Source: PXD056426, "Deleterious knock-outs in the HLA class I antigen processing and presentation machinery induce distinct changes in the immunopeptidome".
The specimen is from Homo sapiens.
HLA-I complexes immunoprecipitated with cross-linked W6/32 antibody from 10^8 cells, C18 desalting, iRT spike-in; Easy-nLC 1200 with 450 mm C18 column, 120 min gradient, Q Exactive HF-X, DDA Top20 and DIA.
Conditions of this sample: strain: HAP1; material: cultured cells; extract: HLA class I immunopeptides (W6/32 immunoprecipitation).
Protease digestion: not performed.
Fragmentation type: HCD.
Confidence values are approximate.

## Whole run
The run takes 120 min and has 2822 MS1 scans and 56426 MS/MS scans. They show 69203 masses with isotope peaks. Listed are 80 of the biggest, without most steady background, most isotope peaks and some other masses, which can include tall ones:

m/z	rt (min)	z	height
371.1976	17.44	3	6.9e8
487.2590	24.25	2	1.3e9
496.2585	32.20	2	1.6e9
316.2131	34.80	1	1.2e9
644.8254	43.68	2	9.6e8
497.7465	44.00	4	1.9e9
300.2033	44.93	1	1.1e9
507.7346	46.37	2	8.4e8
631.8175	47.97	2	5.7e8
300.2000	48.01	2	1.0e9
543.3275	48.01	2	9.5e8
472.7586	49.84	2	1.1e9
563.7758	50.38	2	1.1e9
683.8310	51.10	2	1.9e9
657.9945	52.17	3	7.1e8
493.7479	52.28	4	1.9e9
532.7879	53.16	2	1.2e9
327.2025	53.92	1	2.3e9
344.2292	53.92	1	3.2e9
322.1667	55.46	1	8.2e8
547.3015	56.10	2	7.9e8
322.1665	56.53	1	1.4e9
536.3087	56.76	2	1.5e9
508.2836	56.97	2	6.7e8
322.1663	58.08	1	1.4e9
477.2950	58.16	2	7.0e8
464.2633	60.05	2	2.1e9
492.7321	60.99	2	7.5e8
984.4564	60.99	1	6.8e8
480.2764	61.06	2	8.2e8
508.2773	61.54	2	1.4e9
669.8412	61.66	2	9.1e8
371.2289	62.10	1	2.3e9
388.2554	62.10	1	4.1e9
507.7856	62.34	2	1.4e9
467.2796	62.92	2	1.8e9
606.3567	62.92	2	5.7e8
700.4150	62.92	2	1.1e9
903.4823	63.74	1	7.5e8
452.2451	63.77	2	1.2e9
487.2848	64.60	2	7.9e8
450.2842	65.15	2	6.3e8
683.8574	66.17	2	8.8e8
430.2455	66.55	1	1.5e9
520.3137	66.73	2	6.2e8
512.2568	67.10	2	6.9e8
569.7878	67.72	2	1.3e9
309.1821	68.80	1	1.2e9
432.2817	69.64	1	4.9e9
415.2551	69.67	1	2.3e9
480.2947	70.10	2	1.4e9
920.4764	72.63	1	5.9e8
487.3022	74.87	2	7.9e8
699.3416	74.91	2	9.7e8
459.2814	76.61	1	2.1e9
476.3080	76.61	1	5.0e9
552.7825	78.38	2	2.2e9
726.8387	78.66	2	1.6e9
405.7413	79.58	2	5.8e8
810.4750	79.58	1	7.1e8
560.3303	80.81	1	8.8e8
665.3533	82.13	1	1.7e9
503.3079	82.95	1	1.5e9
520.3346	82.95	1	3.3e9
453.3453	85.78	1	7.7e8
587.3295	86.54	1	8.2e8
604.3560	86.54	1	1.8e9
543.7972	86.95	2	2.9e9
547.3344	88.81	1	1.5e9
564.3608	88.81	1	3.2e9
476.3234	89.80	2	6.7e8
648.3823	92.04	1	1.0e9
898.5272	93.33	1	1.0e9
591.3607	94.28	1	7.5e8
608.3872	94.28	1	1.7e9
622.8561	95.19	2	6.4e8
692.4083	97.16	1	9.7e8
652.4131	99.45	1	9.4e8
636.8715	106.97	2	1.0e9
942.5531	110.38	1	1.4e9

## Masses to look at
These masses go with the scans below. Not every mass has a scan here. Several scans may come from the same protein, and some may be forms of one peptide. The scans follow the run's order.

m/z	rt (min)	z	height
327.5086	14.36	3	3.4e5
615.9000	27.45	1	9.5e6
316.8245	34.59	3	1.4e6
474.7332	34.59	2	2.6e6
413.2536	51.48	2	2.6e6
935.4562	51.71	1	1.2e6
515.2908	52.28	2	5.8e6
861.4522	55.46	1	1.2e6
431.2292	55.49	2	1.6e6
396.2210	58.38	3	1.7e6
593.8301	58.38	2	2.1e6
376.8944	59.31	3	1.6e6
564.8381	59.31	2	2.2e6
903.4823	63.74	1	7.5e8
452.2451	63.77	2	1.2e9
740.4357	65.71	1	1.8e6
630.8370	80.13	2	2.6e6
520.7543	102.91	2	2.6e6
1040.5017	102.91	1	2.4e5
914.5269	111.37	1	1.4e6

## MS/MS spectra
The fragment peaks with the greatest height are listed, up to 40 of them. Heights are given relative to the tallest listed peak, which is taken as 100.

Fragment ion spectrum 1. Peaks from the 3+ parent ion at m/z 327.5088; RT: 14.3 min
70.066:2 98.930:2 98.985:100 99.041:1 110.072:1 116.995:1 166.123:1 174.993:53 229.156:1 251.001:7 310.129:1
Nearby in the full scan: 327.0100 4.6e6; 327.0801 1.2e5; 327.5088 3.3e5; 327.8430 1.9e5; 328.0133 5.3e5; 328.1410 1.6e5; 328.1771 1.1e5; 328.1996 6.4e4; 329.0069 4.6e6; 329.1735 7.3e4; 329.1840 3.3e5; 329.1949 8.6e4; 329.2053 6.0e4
Peak assignments: [(70.066, "P immonium"), (110.072, "H immonium"), (229.156, "y2")]
Sequence: AATHHHPPL [60%]

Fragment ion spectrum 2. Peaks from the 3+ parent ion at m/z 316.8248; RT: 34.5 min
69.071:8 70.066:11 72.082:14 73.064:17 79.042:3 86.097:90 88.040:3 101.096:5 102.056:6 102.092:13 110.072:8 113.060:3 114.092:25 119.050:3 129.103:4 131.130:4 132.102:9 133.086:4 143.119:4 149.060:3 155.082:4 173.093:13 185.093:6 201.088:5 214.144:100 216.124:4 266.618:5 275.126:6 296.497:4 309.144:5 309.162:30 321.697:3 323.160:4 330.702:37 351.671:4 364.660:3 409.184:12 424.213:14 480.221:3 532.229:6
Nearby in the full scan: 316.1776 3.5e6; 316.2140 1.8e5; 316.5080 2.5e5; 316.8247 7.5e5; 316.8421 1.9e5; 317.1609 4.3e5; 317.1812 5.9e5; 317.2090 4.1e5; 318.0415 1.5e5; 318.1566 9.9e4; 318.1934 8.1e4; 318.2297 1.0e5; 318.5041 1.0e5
Peak assignments: [(86.097, "L/I immonium"), (88.040, "D immonium"), (102.056, "E immonium"), (110.072, "H immonium"), (114.092, "y1-18"), (132.102, "y1"), (173.093, "a2"), (201.088, "b2"), (266.618, "b5^2"), (323.160, "b6^2"), (351.671, "b7^2"), (409.184, "b8^2"), (532.229, "b5")]
Sequence: AEHHGIGDL [99%]

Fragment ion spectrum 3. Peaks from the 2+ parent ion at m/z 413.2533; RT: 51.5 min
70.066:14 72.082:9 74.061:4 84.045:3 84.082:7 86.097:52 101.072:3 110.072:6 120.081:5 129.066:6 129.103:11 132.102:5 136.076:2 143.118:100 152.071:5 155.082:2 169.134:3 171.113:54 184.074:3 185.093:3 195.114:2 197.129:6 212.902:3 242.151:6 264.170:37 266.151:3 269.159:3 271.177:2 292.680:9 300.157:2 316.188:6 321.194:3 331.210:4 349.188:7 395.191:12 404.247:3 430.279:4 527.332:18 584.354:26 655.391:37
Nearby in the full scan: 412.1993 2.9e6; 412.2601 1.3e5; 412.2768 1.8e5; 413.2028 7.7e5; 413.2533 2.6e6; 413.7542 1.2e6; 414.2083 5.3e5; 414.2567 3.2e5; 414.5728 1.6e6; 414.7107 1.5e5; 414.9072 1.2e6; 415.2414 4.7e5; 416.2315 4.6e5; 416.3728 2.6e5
Peak assignments: [(70.066, "P immonium"), (72.082, "V immonium"), (86.097, "L/I immonium"), (101.072, "int(AG-28)"), (129.066, "int(AG)"), (143.118, "a2"), (155.082, "int(GP)"), (169.134, "int(PV-28)"), (171.113, "b2"), (197.129, "int(PV)"), (242.151, "b3"), (264.170, "y5^2"), (292.680, "y6^2"), (331.210, "y3"), (404.247, "prec-18^2"), (430.279, "y4"), (527.332, "y5"), (584.354, "y6"), (655.391, "y7")]
Sequence: GLAGPVRGV [99%]

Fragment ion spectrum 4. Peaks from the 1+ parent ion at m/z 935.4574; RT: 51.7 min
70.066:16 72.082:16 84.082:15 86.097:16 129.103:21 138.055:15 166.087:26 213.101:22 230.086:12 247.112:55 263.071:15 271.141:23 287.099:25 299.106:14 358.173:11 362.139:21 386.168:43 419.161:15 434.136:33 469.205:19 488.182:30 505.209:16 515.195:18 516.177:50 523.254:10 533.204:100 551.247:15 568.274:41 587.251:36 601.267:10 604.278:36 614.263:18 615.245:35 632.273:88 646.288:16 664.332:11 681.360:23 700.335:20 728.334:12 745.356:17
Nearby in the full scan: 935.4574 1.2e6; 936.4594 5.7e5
Peak assignments: [(72.082, "V immonium"), (86.097, "L/I immonium"), (247.112, "b2"), (263.071, "int(M(ox)D)"), (271.141, "int(GNV)"), (287.099, "int(DGN)"), (362.139, "b3"), (386.168, "int(DGNV)"), (419.161, "b4"), (434.136, "int(M(ox)DGN)"), (469.205, "b5-64"), (505.209, "a5"), (515.195, "b5-18"), (516.177, "b5-17"), (533.204, "b5"), (568.274, "b6-64"), (604.278, "a6"), (614.263, "b6-18"), (615.245, "b6-17"), (632.273, "b6"), (681.360, "b7-64"), (728.334, "b7-17"), (745.356, "b7")]
Sequence: VM(ox)DGNVITA [98%]

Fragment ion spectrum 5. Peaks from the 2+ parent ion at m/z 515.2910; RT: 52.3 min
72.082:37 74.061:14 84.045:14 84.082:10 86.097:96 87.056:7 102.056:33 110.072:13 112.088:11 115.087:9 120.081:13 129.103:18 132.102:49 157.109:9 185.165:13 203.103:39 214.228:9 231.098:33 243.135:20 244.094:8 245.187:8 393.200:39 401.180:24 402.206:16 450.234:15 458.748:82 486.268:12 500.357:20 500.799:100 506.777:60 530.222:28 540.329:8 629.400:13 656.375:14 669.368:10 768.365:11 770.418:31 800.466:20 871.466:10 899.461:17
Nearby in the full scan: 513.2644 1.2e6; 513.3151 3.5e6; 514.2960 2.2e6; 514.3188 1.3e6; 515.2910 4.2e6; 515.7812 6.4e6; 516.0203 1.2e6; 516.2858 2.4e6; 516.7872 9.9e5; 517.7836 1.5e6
Peak assignments: [(72.082, "V immonium"), (84.045, "E-18 immonium"), (86.097, "L/I immonium"), (102.056, "E immonium"), (112.088, "R-17 immonium"), (132.102, "y1"), (245.187, "y2"), (393.200, "b6^2"), (401.180, "b3"), (500.357, "y4"), (506.777, "prec-17^2"), (530.222, "b4"), (629.400, "y5"), (768.365, "b6-17")]
Sequence: REDEVRLL [98%]

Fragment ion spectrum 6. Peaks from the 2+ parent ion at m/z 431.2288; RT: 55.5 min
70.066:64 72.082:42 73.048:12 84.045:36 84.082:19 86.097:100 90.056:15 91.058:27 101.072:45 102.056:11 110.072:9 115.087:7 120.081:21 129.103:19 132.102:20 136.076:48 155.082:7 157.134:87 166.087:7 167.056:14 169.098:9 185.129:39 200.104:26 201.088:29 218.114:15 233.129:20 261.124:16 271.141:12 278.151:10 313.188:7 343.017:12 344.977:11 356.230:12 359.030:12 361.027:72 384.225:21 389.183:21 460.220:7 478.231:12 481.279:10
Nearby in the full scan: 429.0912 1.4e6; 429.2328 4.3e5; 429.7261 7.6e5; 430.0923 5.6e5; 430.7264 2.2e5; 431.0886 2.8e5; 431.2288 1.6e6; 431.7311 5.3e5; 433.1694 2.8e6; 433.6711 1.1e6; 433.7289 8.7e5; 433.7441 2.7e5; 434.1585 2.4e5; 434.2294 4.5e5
Peak assignments: [(70.066, "P immonium"), (84.045, "Q-17 immonium"), (86.097, "L/I immonium"), (90.056, "y1"), (101.072, "Q immonium"), (136.076, "Y immonium"), (157.134, "a2"), (169.098, "int(AP)"), (185.129, "b2"), (200.104, "y2-18"), (201.088, "y2-17"), (218.114, "y2"), (233.129, "int(PY-28)"), (261.124, "int(PY)"), (313.188, "b4"), (356.230, "a5"), (384.225, "b5"), (389.183, "int(PYQ)"), (460.220, "y4-18"), (478.231, "y4"), (481.279, "b6")]
Sequence: ALAGAPYQA [99%]

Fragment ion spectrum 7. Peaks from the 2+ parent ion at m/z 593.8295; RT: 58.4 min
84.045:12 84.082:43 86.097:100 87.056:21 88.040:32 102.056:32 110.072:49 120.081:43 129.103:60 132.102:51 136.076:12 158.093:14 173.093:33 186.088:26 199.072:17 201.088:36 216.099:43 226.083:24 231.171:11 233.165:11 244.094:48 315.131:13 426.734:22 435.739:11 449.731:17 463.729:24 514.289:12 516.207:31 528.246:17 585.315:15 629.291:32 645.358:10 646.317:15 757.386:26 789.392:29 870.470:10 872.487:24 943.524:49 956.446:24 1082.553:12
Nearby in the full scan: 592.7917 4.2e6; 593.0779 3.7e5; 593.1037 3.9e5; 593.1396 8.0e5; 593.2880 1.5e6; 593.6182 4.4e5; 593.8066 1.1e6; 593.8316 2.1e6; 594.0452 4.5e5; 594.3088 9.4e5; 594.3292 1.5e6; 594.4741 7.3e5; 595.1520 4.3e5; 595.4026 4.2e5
Peak assignments: [(84.045, "E-18 immonium"), (84.082, "K-17 immonium"), (86.097, "L/I immonium"), (87.056, "N immonium"), (88.040, "D immonium"), (102.056, "E immonium"), (132.102, "y1"), (426.734, "b7-18^2"), (435.739, "b7^2"), (516.207, "b4"), (585.315, "prec-17^2"), (629.291, "b5"), (757.386, "b6"), (870.470, "b7")]
Sequence: REDDIKINAL [99%]
Further peaks fit a co-eluting peptide: NEANLREEVL, 2+, precursor 593.81. Ions: y2 231.171, b2 244.094, b3 315.131, y5 645.358, y7 872.487, y8 943.524, b8 956.446

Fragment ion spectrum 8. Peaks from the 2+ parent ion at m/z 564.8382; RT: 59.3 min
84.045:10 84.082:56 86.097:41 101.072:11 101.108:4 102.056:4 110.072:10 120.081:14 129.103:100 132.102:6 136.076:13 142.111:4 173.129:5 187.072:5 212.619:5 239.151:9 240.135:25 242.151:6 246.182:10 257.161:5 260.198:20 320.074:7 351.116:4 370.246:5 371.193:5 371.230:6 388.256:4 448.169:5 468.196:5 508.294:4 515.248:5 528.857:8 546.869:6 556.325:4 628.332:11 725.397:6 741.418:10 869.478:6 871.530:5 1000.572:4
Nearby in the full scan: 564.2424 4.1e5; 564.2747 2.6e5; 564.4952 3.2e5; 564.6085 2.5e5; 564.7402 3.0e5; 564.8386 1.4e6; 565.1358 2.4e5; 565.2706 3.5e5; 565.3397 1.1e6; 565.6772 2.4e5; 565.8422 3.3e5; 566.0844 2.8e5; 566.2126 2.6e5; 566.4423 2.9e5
Peak assignments: [(84.045, "E-18 immonium"), (84.082, "K-17 immonium"), (86.097, "L/I immonium"), (101.072, "Q immonium"), (101.108, "a1"), (102.056, "E immonium"), (132.102, "y1"), (240.135, "b2-18"), (260.198, "y2"), (370.246, "y3-18"), (371.193, "int(AADI)"), (371.230, "y3-17"), (388.256, "y3"), (515.248, "b5"), (556.325, "prec-17^2"), (628.332, "b6"), (741.418, "b7"), (869.478, "b8"), (871.530, "y8"), (1000.572, "y9")]
Sequence: KEAADIIQKL [99%]

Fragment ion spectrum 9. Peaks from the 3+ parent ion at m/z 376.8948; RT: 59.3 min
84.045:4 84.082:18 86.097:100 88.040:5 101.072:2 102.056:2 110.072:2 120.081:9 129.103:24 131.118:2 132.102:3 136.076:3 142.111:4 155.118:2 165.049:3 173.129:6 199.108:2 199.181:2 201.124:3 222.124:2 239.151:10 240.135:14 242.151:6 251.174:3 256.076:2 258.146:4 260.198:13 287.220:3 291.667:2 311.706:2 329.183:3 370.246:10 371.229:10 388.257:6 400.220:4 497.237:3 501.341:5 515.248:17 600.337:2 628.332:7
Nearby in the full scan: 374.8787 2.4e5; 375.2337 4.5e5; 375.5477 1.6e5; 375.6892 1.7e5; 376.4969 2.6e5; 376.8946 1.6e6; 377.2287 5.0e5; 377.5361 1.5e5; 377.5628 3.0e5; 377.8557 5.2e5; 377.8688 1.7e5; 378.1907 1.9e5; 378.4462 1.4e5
The same neutral mass as scan 8, in a different charge state and at about the same time. The peaks in common include that scan's b5, b6, y1, y2 and y3.
Peak assignments: [(84.045, "E-18 immonium"), (84.082, "K-17 immonium"), (86.097, "L/I immonium"), (88.040, "D immonium"), (101.072, "Q immonium"), (102.056, "E immonium"), (132.102, "y1"), (240.135, "b2-18"), (242.151, "int(IQ)"), (251.174, "y4^2"), (258.146, "b2"), (260.198, "y2"), (329.183, "b3"), (370.246, "y3-18"), (371.229, "y3-17"), (388.257, "y3"), (400.220, "b4"), (497.237, "b5-18"), (501.341, "y4"), (515.248, "b5"), (600.337, "a6"), (628.332, "b6")]
Sequence: KEAADIIQKL [99%]

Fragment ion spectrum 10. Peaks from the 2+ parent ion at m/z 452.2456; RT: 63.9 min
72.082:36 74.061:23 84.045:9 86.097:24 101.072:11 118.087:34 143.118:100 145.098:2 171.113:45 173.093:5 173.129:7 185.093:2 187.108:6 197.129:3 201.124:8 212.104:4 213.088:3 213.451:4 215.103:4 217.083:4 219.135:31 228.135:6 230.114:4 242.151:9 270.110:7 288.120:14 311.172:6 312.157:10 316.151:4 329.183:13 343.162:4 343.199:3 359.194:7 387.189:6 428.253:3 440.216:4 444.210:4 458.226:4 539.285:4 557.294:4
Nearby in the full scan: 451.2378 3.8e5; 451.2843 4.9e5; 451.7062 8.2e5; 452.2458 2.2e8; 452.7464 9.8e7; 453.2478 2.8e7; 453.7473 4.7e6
Peak assignments: [(72.082, "V immonium"), (74.061, "T immonium"), (84.045, "Q-17 immonium"), (86.097, "L/I immonium"), (101.072, "Q immonium"), (118.087, "y1"), (143.118, "a2"), (145.098, "int(AT-28)"), (171.113, "b2"), (173.093, "int(AT)"), (187.108, "int(DV-28)"), (201.124, "y2-18"), (212.104, "int(QT-18)"), (215.103, "int(DV)"), (217.083, "int(TD)"), (219.135, "y2"), (228.135, "int(VQ)"), (230.114, "int(QT)"), (242.151, "b3"), (270.110, "int(ATD-18)"), (288.120, "int(ATD)"), (316.151, "int(TDV)"), (329.183, "y3-18"), (343.162, "int(DVQ)"), (343.199, "b4"), (387.189, "int(ATDV)"), (428.253, "y4-18"), (440.216, "b5-18"), (444.210, "int(TDVQ)"), (458.226, "b5"), (539.285, "b6-18"), (557.294, "b6")]
Sequence: GLATDVQTV [99%]

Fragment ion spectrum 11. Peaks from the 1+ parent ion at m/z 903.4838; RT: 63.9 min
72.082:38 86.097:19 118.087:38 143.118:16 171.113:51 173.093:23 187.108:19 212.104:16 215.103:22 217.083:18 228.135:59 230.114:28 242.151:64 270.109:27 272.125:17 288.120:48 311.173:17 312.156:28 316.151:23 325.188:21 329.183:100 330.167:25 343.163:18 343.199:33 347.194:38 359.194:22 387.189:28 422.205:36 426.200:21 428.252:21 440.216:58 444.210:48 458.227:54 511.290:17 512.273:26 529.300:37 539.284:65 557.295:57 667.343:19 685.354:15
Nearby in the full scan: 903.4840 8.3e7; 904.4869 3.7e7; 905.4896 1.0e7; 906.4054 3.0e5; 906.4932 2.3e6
Same neutral mass as scan 10, at another charge and at about the same time. Shared peaks include that scan's b2, b3, b4, b5, b6 and y1.
Peak assignments: [(72.082, "V immonium"), (86.097, "L/I immonium"), (118.087, "y1"), (143.118, "a2"), (171.113, "b2"), (173.093, "int(AT)"), (187.108, "int(DV-28)"), (212.104, "int(QT-18)"), (215.103, "int(DV)"), (217.083, "int(TD)"), (228.135, "int(VQ)"), (230.114, "int(QT)"), (242.151, "b3"), (270.109, "int(ATD-18)"), (288.120, "int(ATD)"), (316.151, "int(TDV)"), (325.188, "b4-18"), (329.183, "y3-18"), (343.163, "int(DVQ)"), (343.199, "b4"), (347.194, "y3"), (387.189, "int(ATDV)"), (428.252, "y4-18"), (440.216, "b5-18"), (444.210, "int(TDVQ)"), (458.227, "b5"), (529.300, "a6"), (539.284, "b6-18"), (557.295, "b6"), (667.343, "b7-18"), (685.354, "b7")]
Sequence: GLATDVQTV [99%]

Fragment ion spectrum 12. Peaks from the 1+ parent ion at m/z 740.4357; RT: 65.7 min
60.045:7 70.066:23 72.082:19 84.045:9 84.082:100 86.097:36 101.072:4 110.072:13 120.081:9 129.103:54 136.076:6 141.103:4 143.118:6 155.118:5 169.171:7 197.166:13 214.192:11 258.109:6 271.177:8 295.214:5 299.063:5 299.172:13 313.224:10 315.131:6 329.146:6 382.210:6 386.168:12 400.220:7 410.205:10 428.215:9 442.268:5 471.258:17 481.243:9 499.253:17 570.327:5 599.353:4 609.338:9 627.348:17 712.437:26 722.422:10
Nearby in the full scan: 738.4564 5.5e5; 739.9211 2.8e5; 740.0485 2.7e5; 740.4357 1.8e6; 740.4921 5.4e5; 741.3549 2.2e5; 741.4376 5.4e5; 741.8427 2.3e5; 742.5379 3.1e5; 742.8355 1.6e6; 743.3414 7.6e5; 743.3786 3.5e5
Peak assignments: [(70.066, "P immonium"), (72.082, "V immonium"), (86.097, "L/I immonium"), (143.118, "a2"), (271.177, "a4"), (299.172, "b4"), (442.268, "y5"), (570.327, "y7"), (609.338, "b8"), (722.422, "prec-18")]
Sequence: AVAGAAPAL [80%]; else KIAPNTP [5%]
Another sequence also explains some of the peaks.

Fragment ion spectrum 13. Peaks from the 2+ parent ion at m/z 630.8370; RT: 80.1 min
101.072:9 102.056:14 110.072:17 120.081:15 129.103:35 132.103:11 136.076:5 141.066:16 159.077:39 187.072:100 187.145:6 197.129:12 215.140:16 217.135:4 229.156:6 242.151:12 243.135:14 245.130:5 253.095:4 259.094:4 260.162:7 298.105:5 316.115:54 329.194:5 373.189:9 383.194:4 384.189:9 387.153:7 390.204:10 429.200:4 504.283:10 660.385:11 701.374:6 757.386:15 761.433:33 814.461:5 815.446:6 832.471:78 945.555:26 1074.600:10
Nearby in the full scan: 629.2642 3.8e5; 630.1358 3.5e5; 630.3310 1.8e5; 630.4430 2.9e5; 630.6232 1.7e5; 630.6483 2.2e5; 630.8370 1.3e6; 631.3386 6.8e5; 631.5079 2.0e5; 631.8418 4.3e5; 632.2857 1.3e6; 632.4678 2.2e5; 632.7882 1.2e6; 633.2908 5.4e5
Peak assignments: [(101.072, "Q immonium"), (102.056, "E immonium"), (120.081, "F immonium"), (132.103, "y1"), (159.077, "a2"), (187.072, "b2"), (217.135, "int(PF-28)"), (242.151, "y2-18"), (243.135, "y2-17"), (245.130, "int(PF)"), (259.094, "int(EE)"), (260.162, "y2"), (298.105, "b3-18"), (316.115, "b3"), (329.194, "int(ATR)"), (373.189, "int(PFQ)"), (390.204, "y3-17"), (429.200, "b4"), (504.283, "y4"), (660.385, "y5"), (757.386, "b7"), (761.433, "y6"), (814.461, "y7-18"), (815.446, "y7-17"), (832.471, "y7"), (945.555, "y8"), (1074.600, "y9")]
Sequence: GEEIATRPFQL [99%]

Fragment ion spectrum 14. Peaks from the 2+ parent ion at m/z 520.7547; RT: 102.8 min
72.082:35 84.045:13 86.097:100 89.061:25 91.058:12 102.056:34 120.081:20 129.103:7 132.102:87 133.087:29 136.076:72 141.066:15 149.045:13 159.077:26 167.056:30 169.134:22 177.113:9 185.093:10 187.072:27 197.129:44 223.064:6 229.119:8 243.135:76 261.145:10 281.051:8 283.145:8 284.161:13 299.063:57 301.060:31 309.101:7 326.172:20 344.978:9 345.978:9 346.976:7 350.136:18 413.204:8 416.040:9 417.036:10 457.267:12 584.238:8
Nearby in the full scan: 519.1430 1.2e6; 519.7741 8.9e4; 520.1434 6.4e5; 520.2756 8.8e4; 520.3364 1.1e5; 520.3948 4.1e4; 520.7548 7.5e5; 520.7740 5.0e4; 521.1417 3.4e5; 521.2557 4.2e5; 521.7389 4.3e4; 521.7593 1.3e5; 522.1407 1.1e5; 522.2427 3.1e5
Peak assignments: [(72.082, "V immonium"), (84.045, "E-18 immonium"), (86.097, "L/I immonium"), (102.056, "E immonium"), (120.081, "F immonium"), (132.102, "y1"), (136.076, "Y immonium"), (159.077, "a2"), (169.134, "int(PV-28)"), (185.093, "int(SP)"), (187.072, "b2"), (197.129, "int(PV)"), (229.119, "int(VE)"), (243.135, "y2-18"), (261.145, "y2"), (284.161, "int(SPV)"), (326.172, "int(PVE)"), (350.136, "b3"), (413.204, "int(SPVE)"), (457.267, "y4"), (584.238, "b5")]
Sequence: GEYFSPVEL [99%]

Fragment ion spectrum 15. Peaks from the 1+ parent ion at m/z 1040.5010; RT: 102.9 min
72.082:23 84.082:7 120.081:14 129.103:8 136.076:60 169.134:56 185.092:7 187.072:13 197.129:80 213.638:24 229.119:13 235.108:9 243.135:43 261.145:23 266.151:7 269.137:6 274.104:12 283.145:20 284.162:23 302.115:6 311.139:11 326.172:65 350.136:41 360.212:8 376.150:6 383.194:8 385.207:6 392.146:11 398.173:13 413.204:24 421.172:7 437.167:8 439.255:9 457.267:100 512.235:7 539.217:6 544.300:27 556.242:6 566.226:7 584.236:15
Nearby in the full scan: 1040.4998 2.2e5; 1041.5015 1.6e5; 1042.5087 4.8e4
The same neutral mass as scan 14, at another charge and at about the same time. Shared peaks include scan 14's b2, b3, b5, y2 and y4.
Peak assignments: [(72.082, "V immonium"), (120.081, "F immonium"), (136.076, "Y immonium"), (169.134, "int(PV-28)"), (185.092, "int(SP)"), (187.072, "b2"), (197.129, "int(PV)"), (229.119, "int(VE)"), (235.108, "int(FS)"), (243.135, "y2-18"), (261.145, "y2"), (266.151, "int(SPV-18)"), (283.145, "int(YF-28)"), (284.162, "int(SPV)"), (311.139, "int(YF)"), (326.172, "int(PVE)"), (350.136, "b3"), (360.212, "y3"), (398.173, "int(YFS)"), (413.204, "int(SPVE)"), (439.255, "y4-18"), (457.267, "y4"), (544.300, "y5"), (556.242, "a5"), (566.226, "b5-18"), (584.236, "b5")]
Sequence: GEYFSPVEL [99%]

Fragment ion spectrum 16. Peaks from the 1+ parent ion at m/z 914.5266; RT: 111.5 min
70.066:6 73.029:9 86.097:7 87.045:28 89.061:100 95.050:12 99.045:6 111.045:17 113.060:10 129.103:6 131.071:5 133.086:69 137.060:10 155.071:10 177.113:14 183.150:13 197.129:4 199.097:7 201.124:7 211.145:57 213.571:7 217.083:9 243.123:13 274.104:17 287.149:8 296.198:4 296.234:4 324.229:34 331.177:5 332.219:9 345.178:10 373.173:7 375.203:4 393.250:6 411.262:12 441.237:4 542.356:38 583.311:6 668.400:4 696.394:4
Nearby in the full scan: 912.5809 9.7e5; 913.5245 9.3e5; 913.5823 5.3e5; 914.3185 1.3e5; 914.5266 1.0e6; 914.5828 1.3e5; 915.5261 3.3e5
Peak assignments: [(70.066, "P immonium"), (86.097, "L/I immonium"), (201.124, "y2-18"), (217.083, "b2"), (274.104, "b3"), (332.219, "y3"), (345.178, "a4"), (373.173, "b4"), (542.356, "y5"), (583.311, "b6"), (668.400, "a7"), (696.394, "b7")]
Sequence: SEGVPLISL [99%]

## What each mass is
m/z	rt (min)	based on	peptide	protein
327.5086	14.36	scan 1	AATHHHPPL (uncertain)	JARID2, if the peptide is right
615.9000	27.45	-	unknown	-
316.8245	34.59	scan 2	AEHHGIGDL	TICRR
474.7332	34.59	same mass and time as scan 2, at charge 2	AEHHGIGDL	TICRR
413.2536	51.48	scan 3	GLAGPVRGV	SNRPB (or a close relative)
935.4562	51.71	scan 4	VM(ox)DGNVITA	CRYM
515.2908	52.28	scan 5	REDEVRLL	NUP107
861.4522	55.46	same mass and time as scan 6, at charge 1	ALAGAPYQA	PHGDH
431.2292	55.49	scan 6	ALAGAPYQA	PHGDH
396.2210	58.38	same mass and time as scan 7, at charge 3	REDDIKINAL	ZDBF2
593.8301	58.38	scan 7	REDDIKINAL	ZDBF2
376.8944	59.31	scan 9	KEAADIIQKL	EXOC5
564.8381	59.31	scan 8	KEAADIIQKL	EXOC5
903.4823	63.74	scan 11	GLATDVQTV	PSMB3
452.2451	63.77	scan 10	GLATDVQTV	PSMB3
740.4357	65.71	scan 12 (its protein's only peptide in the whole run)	AVAGAAPAL (uncertain)	FOXK1, if the peptide is right (rests on one peptide)
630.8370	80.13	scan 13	GEEIATRPFQL	ADH5
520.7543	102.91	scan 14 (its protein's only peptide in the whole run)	GEYFSPVEL	ATXN3L (or a close relative) (rests on one peptide)
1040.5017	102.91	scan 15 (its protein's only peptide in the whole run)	GEYFSPVEL	ATXN3L (or a close relative) (rests on one peptide)
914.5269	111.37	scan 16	SEGVPLISL	SZT2